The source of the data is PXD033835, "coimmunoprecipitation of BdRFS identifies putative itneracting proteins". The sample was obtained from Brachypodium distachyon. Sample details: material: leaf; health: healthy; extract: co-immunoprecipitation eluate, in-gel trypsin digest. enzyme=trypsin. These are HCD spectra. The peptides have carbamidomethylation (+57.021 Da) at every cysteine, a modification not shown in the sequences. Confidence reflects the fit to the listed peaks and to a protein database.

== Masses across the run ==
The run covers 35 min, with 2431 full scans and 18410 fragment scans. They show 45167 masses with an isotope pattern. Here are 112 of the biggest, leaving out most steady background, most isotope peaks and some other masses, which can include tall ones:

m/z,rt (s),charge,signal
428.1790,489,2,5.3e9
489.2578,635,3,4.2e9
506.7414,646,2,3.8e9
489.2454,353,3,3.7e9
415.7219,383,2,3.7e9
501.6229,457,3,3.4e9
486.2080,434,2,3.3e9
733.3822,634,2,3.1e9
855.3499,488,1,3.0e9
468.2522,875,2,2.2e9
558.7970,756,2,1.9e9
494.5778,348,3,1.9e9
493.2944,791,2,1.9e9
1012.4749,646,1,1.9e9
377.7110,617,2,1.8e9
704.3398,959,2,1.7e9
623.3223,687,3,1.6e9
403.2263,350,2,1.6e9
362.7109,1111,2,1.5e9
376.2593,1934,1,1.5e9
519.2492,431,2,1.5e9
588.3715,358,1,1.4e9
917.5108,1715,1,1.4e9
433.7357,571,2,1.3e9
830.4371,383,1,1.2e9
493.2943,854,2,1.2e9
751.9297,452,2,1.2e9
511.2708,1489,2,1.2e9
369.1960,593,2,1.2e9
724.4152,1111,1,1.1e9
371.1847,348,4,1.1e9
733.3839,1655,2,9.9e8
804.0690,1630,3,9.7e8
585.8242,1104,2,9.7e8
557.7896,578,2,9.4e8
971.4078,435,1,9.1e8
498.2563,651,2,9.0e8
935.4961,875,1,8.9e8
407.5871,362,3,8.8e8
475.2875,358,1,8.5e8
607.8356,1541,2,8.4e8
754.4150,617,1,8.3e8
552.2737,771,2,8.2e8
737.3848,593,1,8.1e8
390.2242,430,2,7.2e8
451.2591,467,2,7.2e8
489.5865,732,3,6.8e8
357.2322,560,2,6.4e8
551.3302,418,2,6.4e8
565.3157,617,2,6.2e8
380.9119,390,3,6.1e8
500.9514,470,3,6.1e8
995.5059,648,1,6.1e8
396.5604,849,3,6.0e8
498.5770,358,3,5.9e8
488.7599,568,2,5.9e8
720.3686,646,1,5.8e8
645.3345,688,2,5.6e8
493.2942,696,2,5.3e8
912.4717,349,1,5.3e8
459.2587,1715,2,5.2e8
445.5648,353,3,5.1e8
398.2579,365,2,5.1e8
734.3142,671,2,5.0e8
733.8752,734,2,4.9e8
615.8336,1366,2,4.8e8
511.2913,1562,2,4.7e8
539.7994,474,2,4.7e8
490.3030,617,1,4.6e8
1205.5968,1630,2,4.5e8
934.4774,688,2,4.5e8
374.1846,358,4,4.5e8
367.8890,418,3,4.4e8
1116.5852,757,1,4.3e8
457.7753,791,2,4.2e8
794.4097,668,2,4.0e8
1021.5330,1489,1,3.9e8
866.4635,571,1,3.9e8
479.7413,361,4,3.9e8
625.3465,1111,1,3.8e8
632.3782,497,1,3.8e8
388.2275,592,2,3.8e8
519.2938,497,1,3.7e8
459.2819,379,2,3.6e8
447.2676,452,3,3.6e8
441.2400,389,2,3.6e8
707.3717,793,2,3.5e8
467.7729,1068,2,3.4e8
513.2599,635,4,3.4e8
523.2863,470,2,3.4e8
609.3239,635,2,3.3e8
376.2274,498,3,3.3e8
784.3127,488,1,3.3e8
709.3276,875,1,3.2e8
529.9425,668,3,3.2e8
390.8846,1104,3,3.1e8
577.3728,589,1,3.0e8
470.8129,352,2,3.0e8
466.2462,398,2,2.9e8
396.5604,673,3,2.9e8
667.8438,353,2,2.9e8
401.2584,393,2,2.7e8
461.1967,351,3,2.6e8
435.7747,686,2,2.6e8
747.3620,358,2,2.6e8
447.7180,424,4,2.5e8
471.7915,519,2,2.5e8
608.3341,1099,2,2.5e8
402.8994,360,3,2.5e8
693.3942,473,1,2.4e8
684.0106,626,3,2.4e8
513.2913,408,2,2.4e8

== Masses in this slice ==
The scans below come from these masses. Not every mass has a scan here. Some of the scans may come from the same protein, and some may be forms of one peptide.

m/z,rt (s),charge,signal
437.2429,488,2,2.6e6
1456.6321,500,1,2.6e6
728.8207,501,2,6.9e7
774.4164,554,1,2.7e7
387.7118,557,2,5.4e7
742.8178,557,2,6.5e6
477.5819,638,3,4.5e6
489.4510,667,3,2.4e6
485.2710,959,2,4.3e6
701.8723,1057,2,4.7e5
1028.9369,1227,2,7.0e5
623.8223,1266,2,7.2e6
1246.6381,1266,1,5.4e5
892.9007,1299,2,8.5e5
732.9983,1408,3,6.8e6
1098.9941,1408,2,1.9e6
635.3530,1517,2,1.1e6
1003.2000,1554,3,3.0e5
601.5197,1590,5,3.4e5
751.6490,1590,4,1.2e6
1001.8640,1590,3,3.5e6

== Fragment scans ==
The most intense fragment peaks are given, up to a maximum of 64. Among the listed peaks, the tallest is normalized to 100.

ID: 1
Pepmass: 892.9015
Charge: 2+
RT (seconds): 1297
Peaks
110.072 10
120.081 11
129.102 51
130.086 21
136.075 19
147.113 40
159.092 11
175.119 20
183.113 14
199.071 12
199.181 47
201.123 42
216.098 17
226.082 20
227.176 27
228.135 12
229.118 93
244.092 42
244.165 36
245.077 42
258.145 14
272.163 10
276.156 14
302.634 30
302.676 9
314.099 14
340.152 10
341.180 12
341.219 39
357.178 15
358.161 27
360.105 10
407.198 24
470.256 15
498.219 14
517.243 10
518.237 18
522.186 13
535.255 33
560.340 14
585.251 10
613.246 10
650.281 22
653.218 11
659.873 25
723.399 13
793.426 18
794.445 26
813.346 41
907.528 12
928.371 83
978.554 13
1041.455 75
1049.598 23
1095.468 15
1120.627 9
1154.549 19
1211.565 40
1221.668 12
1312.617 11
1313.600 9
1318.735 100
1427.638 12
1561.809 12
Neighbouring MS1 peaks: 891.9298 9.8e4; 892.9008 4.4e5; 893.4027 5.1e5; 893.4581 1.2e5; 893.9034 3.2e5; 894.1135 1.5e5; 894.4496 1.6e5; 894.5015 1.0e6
Putative peptide: LDES[+27.9949]TGLIDYDQMEK (85%) / another sequence or form (15%)
Protein: Serine hydroxymethyltransferase (LOC100843106, I1GNI8)
Assigned peaks: y1+ 147.113; y2+ 276.156; y3+ 407.198; y4+ 535.255; y5+ 650.281; y6+ 813.346; y7+ 928.371; y8+ 1041.455; y9+ 1154.549; y10+ 1211.565; y11+ 1312.617; y12+ 1427.638; b2+ 229.118; b3+ 358.161; y1-H2O+ 129.102; y1-NH3+ 130.086; y2-H2O+ 258.145; y4-H2O+ 517.243; b3-H2O+ 340.152; b6-H2O+ 613.246; a2+ 201.123; internal LI-CO 199.181; internal DQ-CO 216.098; internal LI 227.176; internal DQ 244.092; internal DE 245.077; internal TGL 272.163; internal DES[+27.9949] 360.105; internal DYDQ 522.186; imm. Y 136.075

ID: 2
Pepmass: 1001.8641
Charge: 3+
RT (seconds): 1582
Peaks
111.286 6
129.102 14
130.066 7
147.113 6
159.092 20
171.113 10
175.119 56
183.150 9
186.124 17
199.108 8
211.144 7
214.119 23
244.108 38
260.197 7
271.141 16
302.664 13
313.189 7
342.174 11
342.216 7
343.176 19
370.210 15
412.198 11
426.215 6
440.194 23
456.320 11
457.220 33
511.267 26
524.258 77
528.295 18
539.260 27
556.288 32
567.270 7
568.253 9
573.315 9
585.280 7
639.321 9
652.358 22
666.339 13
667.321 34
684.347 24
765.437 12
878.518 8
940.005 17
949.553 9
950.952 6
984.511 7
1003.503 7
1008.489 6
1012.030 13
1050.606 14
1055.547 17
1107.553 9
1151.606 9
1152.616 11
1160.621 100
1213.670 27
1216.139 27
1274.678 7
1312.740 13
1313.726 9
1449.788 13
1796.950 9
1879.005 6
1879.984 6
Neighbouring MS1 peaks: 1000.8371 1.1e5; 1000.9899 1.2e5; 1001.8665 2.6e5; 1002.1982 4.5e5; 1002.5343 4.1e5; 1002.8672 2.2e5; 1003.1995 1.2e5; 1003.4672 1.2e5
Putative peptide: WGVNVQPLSGSPANFHVYTALLKPHDR (99%)
Protein: Serine hydroxymethyltransferase (LOC100843106, I1GNI8)
Assigned peaks: y1+ 175.119; y4+ 524.258; y5+ 652.358; y6+ 765.437; y7+ 878.518; y8+ 949.553; y9+ 1050.606; y10+ 1213.670; y11+ 1312.740; y12+ 1449.788; y16+ 1879.005; y16++ 940.005; y18++ 1012.030; y19++ 1055.547; y21++ 1160.621; b2+ 244.108; b3+ 343.176; b4+ 457.220; b5+ 556.288; b6+ 684.347; y21-H2O++ 1151.606; y22-NH3++ 1216.139; b4-NH3+ 440.194; b5-NH3+ 539.260; b6-H2O+ 666.339; b6-NH3+ 667.321; b11-H2O+ 1107.553; a5+ 528.295; internal PL-CO 183.150; internal VN-CO 186.124; internal PL 211.144; internal VN 214.119; internal GVN 271.141; internal VNV 313.189; internal GVNV 370.210; internal PANFH 567.270; imm. W 159.092

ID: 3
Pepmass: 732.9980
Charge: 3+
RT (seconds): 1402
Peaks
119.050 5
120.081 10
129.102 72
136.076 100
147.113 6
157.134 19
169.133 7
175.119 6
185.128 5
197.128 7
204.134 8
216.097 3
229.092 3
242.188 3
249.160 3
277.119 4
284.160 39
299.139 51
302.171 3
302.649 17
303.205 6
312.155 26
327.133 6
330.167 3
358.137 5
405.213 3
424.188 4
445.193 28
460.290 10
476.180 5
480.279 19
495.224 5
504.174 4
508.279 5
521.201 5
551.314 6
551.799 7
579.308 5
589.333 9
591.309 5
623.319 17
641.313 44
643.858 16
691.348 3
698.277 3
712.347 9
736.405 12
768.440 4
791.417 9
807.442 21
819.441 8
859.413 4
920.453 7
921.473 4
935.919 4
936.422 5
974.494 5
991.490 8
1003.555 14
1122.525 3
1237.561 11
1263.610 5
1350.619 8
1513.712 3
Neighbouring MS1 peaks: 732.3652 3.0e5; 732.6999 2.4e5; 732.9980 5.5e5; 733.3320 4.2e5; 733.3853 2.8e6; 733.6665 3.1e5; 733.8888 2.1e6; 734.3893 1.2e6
Putative peptide: YYGGNEYIDMAESLCQKR (99%)
Protein: Serine hydroxymethyltransferase (LOC100843106, I1GNI8)
Assigned peaks: y1+ 175.119; y4+ 591.309; y6+ 791.417; y7+ 920.453; y8+ 991.490; y9+ 1122.525; y10+ 1237.561; y12+ 1513.712; y16++ 935.919; b2+ 327.133; a2+ 299.139; internal GGN 229.092; internal ESL-H2O 312.155; internal ESL 330.167; internal GGNE 358.137; imm. Y 136.076; y16++ isotope 936.422

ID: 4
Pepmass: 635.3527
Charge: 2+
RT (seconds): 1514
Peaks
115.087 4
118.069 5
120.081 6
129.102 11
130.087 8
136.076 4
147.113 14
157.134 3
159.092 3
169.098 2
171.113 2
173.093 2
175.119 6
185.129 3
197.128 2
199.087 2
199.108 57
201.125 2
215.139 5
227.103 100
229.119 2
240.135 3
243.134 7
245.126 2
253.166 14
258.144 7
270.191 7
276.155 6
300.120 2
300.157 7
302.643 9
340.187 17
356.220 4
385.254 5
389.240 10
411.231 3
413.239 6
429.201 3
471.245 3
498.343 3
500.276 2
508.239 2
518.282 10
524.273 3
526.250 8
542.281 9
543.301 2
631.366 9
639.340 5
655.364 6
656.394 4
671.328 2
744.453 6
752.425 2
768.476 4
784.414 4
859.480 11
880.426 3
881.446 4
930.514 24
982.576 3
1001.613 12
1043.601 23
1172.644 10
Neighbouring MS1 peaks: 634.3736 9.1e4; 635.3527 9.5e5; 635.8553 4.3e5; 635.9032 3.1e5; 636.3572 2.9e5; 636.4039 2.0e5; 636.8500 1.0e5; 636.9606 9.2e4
Putative peptide: PEIADIIELEK (99%)
Protein: Serine hydroxymethyltransferase (LOC100843106, I1GNI8)
Assigned peaks: y1+ 147.113; y2+ 276.155; y3+ 389.240; y4+ 518.282; y5+ 631.366; y6+ 744.453; y7+ 859.480; y8+ 930.514; y9+ 1043.601; y10+ 1172.644; b2+ 227.103; b3+ 340.187; b5+ 526.250; b6+ 639.340; b7+ 752.425; y1-H2O+ 129.102; y1-NH3+ 130.087; y2-H2O+ 258.144; y4-H2O+ 500.276; b5-H2O+ 508.239; a2+ 199.108; internal IA-CO 157.134; internal IA 185.129; internal DI-CO 201.125; internal EI-CO 215.139; internal DI 229.119; internal EI 243.134; internal IAD 300.157; internal IIE 356.220; internal IADI 413.239; internal EIAD 429.201; internal DIIE 471.245

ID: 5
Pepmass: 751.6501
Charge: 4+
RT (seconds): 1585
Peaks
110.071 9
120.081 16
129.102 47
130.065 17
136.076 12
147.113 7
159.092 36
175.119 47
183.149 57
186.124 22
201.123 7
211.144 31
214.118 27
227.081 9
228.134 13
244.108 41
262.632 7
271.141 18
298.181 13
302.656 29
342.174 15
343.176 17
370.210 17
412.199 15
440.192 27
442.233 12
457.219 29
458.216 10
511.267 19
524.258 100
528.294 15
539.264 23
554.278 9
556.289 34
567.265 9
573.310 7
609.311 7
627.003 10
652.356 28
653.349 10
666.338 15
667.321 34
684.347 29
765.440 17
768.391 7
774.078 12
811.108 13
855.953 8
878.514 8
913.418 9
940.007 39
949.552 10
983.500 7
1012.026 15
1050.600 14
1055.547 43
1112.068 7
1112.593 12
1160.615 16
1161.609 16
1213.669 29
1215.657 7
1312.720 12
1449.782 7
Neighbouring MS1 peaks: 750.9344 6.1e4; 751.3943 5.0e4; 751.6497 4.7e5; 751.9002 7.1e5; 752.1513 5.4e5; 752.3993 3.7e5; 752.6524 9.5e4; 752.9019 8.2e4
The same neutral mass as scan 2, at another charge and at about the same time. Recurring here: scan 2's y9+, y10+, y11+, y12+, y16++, y18++, y19++ and y21++.
Putative peptide: WGVNVQPLSGSPANFHVYTALLKPHDR (99%)
Protein: Serine hydroxymethyltransferase (LOC100843106, I1GNI8)
Assigned peaks: y1+ 175.119; y4+ 524.258; y4++ 262.632; y5+ 652.356; y6+ 765.440; y7+ 878.514; y8+ 949.552; y9+ 1050.600; y10+ 1213.669; y11+ 1312.720; y12+ 1449.782; y14++ 855.953; y16++ 940.007; y16+++ 627.003; y18++ 1012.026; y19++ 1055.547; y20++ 1112.068; y21++ 1160.615; y21+++ 774.078; b2+ 244.108; b3+ 343.176; b4+ 457.219; b5+ 556.289; b6+ 684.347; y22-H2O++ 1215.657; b4-NH3+ 440.192; b5-NH3+ 539.264; b6-H2O+ 666.338; b6-NH3+ 667.321; a5+ 528.294; internal PL-CO 183.149; internal VN-CO 186.124; internal LS 201.123; internal PL 211.144; internal VN 214.118; internal VQ 228.134; internal GVN 271.141; internal NVQ 342.174; internal GVNV 370.210; internal PLSGS 442.233; internal PANFH 567.265; imm. H 110.071; imm. F 120.081; imm. Y 136.076; imm. W 159.092

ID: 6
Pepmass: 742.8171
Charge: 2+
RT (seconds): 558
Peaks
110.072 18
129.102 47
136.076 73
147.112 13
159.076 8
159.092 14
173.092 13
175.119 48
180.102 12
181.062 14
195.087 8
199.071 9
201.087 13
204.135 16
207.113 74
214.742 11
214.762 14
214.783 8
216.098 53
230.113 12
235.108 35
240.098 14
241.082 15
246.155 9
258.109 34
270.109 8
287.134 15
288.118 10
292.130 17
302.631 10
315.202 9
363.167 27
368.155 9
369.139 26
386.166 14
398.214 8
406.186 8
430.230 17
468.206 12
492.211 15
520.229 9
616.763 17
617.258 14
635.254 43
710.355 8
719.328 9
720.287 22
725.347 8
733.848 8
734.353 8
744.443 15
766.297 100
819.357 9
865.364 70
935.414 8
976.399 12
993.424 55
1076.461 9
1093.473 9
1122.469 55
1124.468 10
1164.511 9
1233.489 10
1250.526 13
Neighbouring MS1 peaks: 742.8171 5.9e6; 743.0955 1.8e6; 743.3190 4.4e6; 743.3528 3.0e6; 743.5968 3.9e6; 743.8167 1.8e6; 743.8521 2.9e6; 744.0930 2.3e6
Putative peptide: AYQEQVMS[+27.9949]NCAR (90%)
Protein: Serine hydroxymethyltransferase (LOC100843106, I1GNI8)
Assigned peaks: y1+ 175.119; y2+ 246.155; y3+ 406.186; y4+ 520.229; y5+ 635.254; y6+ 766.297; y7+ 865.364; y8+ 993.424; y9+ 1122.469; y10+ 1250.526; b2+ 235.108; b3+ 363.167; b4+ 492.211; b6+ 719.328; y8-NH3+ 976.399; y10-NH3+ 1233.489; y10-H2O++ 616.763; a2+ 207.113; internal QE-CO 230.113; internal QE-H2O 240.098; internal QE 258.109; internal YQ 292.130; internal QEQ-H2O 368.155; internal QEQ 386.166; imm. Y 136.076

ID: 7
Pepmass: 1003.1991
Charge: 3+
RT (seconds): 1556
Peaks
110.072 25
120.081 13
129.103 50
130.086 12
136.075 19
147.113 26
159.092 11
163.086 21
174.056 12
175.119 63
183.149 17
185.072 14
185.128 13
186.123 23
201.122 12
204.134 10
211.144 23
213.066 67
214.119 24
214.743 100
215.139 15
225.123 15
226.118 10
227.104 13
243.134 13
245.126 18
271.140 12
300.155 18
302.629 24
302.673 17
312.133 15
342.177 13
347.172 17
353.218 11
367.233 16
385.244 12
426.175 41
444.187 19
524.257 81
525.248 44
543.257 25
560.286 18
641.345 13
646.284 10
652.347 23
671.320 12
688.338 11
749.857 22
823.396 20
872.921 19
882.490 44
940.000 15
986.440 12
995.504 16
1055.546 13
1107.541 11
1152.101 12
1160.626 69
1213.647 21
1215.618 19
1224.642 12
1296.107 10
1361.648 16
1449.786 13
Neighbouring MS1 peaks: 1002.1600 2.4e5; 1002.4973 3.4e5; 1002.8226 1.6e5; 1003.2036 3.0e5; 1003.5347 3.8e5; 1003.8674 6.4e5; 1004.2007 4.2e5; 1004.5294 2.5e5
Putative peptide: W[+3.9949]GVNVQPLSGSPANFHVYTALLKPHDR (40%) / another sequence or form (60%)
Protein: Serine hydroxymethyltransferase (LOC100843106, I1GNI8), if the peptide is right
Assigned peaks: y1+ 175.119; y4+ 524.257; y5+ 652.347; y10+ 1213.647; y12+ 1449.786; y16++ 940.000; y19++ 1055.546; y21++ 1160.626; y22++ 1224.642; b3+ 347.172; b5+ 560.286; b6+ 688.338; y21-NH3++ 1152.101; y22-H2O++ 1215.618; b4-NH3+ 444.187; b5-NH3+ 543.257; b6-NH3+ 671.320; a1+ 163.086; internal GVN 271.140; internal NVQ 342.177; imm. H 110.072; imm. F 120.081; imm. Y 136.075; imm. W 159.092

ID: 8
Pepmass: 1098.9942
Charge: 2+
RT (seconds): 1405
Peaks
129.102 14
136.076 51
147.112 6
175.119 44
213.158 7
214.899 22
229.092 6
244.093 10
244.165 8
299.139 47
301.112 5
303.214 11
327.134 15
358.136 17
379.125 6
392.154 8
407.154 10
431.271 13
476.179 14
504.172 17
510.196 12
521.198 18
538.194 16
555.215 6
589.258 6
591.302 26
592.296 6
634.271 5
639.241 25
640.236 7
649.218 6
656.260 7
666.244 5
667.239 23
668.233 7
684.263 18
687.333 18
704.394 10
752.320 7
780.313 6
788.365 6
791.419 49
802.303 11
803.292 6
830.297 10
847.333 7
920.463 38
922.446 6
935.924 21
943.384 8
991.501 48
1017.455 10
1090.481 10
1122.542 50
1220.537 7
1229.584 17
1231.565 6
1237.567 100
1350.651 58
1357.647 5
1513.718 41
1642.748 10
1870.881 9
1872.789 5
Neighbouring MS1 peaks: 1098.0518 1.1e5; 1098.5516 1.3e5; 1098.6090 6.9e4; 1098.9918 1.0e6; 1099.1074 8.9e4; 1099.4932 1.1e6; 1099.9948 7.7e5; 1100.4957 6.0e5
Same neutral mass as scan 3, in a different charge state and at about the same time. The peaks in common include that scan's y4+, y6+, y7+, y8+, y9+, y10+, y12+ and y16++.
Putative peptide: YYGGNEYIDMAESLCQKR (99%)
Protein: Serine hydroxymethyltransferase (LOC100843106, I1GNI8)
Assigned peaks: y1+ 175.119; y2+ 303.214; y3+ 431.271; y4+ 591.302; y5+ 704.394; y6+ 791.419; y7+ 920.463; y8+ 991.501; y9+ 1122.542; y10+ 1237.567; y11+ 1350.651; y12+ 1513.718; y13+ 1642.748; y16++ 935.924; y17++ 1017.455; b2+ 327.134; b5+ 555.215; b6+ 684.263; b7+ 847.333; y10-NH3+ 1220.537; b5-NH3+ 538.194; b6-NH3+ 667.239; b7-NH3+ 830.297; b8-NH3+ 943.384; a2+ 299.139; precursor-NH3++ 1090.481; internal GGN 229.092; internal NE 244.093; internal GNE 301.112; internal GGNE 358.136; internal YGGN 392.154; internal NEY 407.154; imm. Y 136.076

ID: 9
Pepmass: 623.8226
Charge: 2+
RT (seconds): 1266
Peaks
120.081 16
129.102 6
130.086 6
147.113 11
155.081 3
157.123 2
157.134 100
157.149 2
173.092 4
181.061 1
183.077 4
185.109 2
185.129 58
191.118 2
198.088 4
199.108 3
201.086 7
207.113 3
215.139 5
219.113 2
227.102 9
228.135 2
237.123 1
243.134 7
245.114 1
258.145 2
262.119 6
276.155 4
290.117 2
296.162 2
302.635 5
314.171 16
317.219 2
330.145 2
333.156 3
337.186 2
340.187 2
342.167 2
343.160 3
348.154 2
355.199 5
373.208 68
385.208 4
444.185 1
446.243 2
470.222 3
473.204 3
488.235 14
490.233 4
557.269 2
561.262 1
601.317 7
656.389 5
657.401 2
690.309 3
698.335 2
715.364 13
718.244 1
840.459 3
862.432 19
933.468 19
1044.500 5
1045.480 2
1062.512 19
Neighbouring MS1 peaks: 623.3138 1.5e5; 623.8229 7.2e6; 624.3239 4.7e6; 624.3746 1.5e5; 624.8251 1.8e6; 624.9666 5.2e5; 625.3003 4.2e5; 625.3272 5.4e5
Putative peptide: ALEAFNLDPEK (99%)
Protein: Serine hydroxymethyltransferase (LOC100843106, I1GNI8)
Assigned peaks: y1+ 147.113; y2+ 276.155; y3+ 373.208; y4+ 488.235; y5+ 601.317; y6+ 715.364; y7+ 862.432; y8+ 933.468; y9+ 1062.512; b2+ 185.129; b3+ 314.171; b4+ 385.208; y1-H2O+ 129.102; y1-NH3+ 130.086; y2-H2O+ 258.145; y3-H2O+ 355.199; y4-H2O+ 470.222; y6-NH3+ 698.335; y9-H2O+ 1044.500; y9-NH3+ 1045.480; b3-H2O+ 296.162; a2+ 157.134; internal EA-CO 173.092; internal EA-H2O 183.077; internal AF-CO 191.118; internal PE-CO 199.108; internal EA 201.086; internal LE-CO 215.139; internal AF 219.113; internal PE 227.102; internal NL 228.135; internal LE 243.134; internal FN 262.119; internal EAF-H2O 330.145; internal AFN 333.156; internal NLD 343.160; internal EAF 348.154; internal AFNL 446.243; internal FNLD 490.233; imm. F 120.081

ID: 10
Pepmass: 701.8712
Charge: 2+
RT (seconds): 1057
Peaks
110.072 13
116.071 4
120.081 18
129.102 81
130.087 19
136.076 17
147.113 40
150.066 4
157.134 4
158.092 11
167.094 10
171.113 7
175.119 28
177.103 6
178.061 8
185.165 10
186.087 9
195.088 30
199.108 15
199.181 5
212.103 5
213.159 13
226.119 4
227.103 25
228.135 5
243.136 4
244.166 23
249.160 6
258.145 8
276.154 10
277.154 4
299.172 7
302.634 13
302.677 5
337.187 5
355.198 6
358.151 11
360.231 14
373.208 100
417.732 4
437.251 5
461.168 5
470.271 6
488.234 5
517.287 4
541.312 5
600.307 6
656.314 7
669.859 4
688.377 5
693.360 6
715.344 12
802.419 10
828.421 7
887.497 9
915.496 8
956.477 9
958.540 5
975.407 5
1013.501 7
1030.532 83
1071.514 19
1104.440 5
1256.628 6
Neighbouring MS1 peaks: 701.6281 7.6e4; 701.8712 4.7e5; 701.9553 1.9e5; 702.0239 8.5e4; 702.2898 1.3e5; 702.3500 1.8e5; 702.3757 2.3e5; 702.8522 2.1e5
Against scan 9, the neutral mass is about 156.10 Da heavier. Recurring here: scan 9's y1+, y2+, y3+ and y4+. Moved by the same mass: scan 9's b3+ to 470.271 (b4+ here), b4+ to 541.312 (b5+ here).
Putative peptide: RALEAFNLDPEK (99%)
Protein: Serine hydroxymethyltransferase (LOC100843106, I1GNI8)
Assigned peaks: y1+ 147.113; y2+ 276.154; y3+ 373.208; y4+ 488.234; b4+ 470.271; b5+ 541.312; b6+ 688.377; b7+ 802.419; b8+ 915.496; b9+ 1030.532; b11+ 1256.628; y1-H2O+ 129.102; y1-NH3+ 130.087; y2-H2O+ 258.145; y3-H2O+ 355.198; b9-NH3+ 1013.501; precursor-NH3++ 693.360; imm. F 120.081

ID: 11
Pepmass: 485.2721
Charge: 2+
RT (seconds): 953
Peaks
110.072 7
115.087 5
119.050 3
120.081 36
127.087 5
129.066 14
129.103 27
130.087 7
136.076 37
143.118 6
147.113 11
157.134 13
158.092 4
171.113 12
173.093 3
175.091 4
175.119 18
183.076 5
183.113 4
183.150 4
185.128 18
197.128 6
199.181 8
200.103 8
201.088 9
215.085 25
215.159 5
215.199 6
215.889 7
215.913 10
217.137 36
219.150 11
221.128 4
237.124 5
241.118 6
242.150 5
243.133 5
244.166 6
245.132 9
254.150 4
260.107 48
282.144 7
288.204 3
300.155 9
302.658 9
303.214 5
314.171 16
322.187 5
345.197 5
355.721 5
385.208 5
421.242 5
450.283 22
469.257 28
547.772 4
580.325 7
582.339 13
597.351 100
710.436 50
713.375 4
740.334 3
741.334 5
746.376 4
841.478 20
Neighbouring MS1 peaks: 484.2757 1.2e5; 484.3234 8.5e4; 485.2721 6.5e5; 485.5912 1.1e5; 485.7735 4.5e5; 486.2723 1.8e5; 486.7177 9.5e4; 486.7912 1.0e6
Putative peptide: GAMIFFRK (99%)
Protein: Serine hydroxymethyltransferase (LOC100843106, I1GNI8)
Assigned peaks: y1+ 147.113; y2+ 303.214; y3+ 450.283; y4+ 597.351; y5+ 710.436; y5++ 355.721; y6+ 841.478; y6++ 421.242; b2+ 129.066; b3+ 260.107; y1-H2O+ 129.103; y1-NH3+ 130.087; y4-NH3+ 580.325; internal MI-CO 217.137; internal MI 245.132; imm. F 120.081

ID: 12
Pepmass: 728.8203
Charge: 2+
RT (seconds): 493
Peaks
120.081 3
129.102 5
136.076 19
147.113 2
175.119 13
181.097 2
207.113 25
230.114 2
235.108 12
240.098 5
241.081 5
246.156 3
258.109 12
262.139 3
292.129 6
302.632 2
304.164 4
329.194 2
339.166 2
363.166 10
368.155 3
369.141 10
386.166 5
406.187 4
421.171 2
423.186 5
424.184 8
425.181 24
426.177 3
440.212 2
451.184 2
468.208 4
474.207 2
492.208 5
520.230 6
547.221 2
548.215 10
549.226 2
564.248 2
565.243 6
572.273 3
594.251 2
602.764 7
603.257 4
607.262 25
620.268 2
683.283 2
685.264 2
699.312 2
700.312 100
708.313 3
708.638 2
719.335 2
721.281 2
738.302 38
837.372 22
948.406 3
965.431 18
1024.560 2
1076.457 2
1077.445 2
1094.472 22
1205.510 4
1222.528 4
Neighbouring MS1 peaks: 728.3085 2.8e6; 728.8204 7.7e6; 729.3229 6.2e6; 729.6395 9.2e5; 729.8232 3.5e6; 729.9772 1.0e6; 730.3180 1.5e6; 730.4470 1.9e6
Relative to scan 6, the neutral mass is about 27.99 Da lighter. Shared peaks include that scan's b2+, b3+, b4+, b6+, y1+, y2+, y3+ and y4+. Shifted by that mass: that scan's y5+ to 607.262, y6+ to 738.302, y7+ to 837.372, y8+ to 965.431, y9+ to 1094.472.
Putative peptide: AYQEQVMSNCAR (99%)
Protein: Serine hydroxymethyltransferase (LOC100843106, I1GNI8)
Assigned peaks: y1+ 175.119; y2+ 246.156; y3+ 406.187; y4+ 520.230; y5+ 607.262; y6+ 738.302; y7+ 837.372; y8+ 965.431; y9+ 1094.472; y10+ 1222.528; b2+ 235.108; b3+ 363.166; b4+ 492.208; b5+ 620.268; b6+ 719.335; y6-NH3+ 721.281; y8-NH3+ 948.406; y9-H2O+ 1076.457; y9-NH3+ 1077.445; y10-NH3+ 1205.510; y10-H2O++ 602.764; y10-NH3++ 603.257; a2+ 207.113; internal QE-CO 230.114; internal QE-H2O 240.098; internal QE 258.109; internal YQ 292.129; internal QEQ-H2O 368.155; internal QEQ 386.166; internal YQE 421.171; imm. Y 136.076

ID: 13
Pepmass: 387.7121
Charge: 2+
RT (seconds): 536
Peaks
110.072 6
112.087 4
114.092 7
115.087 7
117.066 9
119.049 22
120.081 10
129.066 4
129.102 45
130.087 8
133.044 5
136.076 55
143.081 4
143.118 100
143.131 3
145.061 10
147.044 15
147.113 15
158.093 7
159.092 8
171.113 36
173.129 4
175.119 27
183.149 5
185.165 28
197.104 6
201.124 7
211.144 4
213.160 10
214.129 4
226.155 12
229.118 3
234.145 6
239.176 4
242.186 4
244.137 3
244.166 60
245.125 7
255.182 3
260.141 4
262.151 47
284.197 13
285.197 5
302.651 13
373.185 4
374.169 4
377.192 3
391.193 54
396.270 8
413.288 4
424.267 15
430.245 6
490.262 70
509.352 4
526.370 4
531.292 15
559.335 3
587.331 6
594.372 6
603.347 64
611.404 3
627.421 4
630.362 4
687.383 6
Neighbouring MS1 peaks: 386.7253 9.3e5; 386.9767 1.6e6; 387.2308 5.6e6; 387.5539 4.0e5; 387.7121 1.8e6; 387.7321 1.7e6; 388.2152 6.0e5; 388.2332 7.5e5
Putative peptide: SGVTWPK (90%)
Protein: Serine hydroxymethyltransferase (LOC100843106, I1GNI8)
Assigned peaks: y1+ 147.113; y2+ 244.166; y3+ 430.245; y4+ 531.292; y5+ 630.362; y6+ 687.383; b2+ 145.061; y1-H2O+ 129.102; y1-NH3+ 130.087; y2-H2O+ 226.155; a2+ 117.066; imm. W 159.092

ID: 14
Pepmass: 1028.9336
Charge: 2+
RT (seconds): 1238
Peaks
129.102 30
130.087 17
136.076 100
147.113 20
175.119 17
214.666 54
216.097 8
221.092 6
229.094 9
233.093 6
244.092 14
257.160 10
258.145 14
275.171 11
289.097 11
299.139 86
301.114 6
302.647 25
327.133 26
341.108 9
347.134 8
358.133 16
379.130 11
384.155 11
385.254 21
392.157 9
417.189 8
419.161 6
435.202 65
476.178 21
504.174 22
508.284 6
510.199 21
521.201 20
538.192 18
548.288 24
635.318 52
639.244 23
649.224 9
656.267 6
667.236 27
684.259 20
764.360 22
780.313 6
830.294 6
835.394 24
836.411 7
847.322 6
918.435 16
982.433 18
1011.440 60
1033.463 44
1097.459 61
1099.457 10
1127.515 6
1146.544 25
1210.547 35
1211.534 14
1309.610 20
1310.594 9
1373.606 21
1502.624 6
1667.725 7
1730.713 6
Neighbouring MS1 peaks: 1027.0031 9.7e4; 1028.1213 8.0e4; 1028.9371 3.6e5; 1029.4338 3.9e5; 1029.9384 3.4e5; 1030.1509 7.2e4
Against scan 3, the neutral mass is about 140.12 Da lighter. Shared peaks include scan 3's b2+. Shifted by that mass: that scan's y10+ to 1097.459 (y9+ here), y12+ to 1373.606 (y11+ here).
Putative peptide: YYGGNEYIDM[+15.9949]AESLCQK (99%)
Protein: Serine hydroxymethyltransferase (LOC100843106, I1GNI8)
Assigned peaks: y1+ 147.113; y2+ 275.171; y3+ 435.202; y4+ 548.288; y5+ 635.318; y6+ 764.360; y7+ 835.394; y8+ 982.433; y9+ 1097.459; y10+ 1210.547; y11+ 1373.606; y15+ 1730.713; b2+ 327.133; b3+ 384.155; b6+ 684.259; b7+ 847.322; y1-H2O+ 129.102; y1-NH3+ 130.087; y2-H2O+ 257.160; y2-NH3+ 258.145; y3-H2O+ 417.189; y8-CH4SO+ 918.435; y9-CH4SO+ 1033.463; y10-CH4SO+ 1146.544; y11-CH4SO+ 1309.610; b5-NH3+ 538.192; b6-NH3+ 667.236; b7-NH3+ 830.294; a2+ 299.139; a6+ 656.267; internal NE-CO 216.097; internal YG 221.092; internal GGN 229.094; internal NE 244.092; internal CQ 289.097; internal GNE 301.114; internal GGNE 358.133; internal YGGN 392.157; imm. Y 136.076

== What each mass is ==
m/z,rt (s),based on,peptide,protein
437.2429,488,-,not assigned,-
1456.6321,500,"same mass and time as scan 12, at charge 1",AYQEQVMSNCAR,Serine hydroxymethyltransferase (I1GNI8)
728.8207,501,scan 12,AYQEQVMSNCAR,Serine hydroxymethyltransferase (I1GNI8)
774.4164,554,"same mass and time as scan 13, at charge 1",SGVTWPK,Serine hydroxymethyltransferase (I1GNI8)
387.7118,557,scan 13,SGVTWPK,Serine hydroxymethyltransferase (I1GNI8)
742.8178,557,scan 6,AYQEQVMS[+27.9949]NCAR,Serine hydroxymethyltransferase (I1GNI8)
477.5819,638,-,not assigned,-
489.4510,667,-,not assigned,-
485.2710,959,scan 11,GAMIFFRK,Serine hydroxymethyltransferase (I1GNI8)
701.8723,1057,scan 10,RALEAFNLDPEK,Serine hydroxymethyltransferase (I1GNI8)
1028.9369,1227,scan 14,YYGGNEYIDM[+15.9949]AESLCQK,Serine hydroxymethyltransferase (I1GNI8)
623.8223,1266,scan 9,ALEAFNLDPEK,Serine hydroxymethyltransferase (I1GNI8)
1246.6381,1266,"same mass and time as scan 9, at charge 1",ALEAFNLDPEK,Serine hydroxymethyltransferase (I1GNI8)
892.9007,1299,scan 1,LDES[+27.9949]TGLIDYDQMEK,Serine hydroxymethyltransferase (I1GNI8)
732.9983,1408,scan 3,YYGGNEYIDMAESLCQKR,Serine hydroxymethyltransferase (I1GNI8)
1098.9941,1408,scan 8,YYGGNEYIDMAESLCQKR,Serine hydroxymethyltransferase (I1GNI8)
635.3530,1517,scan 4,PEIADIIELEK,Serine hydroxymethyltransferase (I1GNI8)
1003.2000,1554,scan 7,W[+3.9949]GVNVQPLSGSPANFHVYTALLKPHDR (only a guess),"Serine hydroxymethyltransferase (I1GNI8), if the peptide is right"
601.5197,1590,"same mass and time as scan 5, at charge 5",WGVNVQPLSGSPANFHVYTALLKPHDR,Serine hydroxymethyltransferase (I1GNI8)
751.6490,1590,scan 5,WGVNVQPLSGSPANFHVYTALLKPHDR,Serine hydroxymethyltransferase (I1GNI8)
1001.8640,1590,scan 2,WGVNVQPLSGSPANFHVYTALLKPHDR,Serine hydroxymethyltransferase (I1GNI8)

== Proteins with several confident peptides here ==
- Scans 1, 2, 3, 4, 5, 6, 8, 9, 10, 11, 12, 13 and 14: 10 peptides of Serine hydroxymethyltransferase (LOC100843106, I1GNI8). These scans cover residues 39-45, 56-66, 107-162, 199-213, 289-296 and 350-361 of its 514 residues. Scan 7 may belong here too.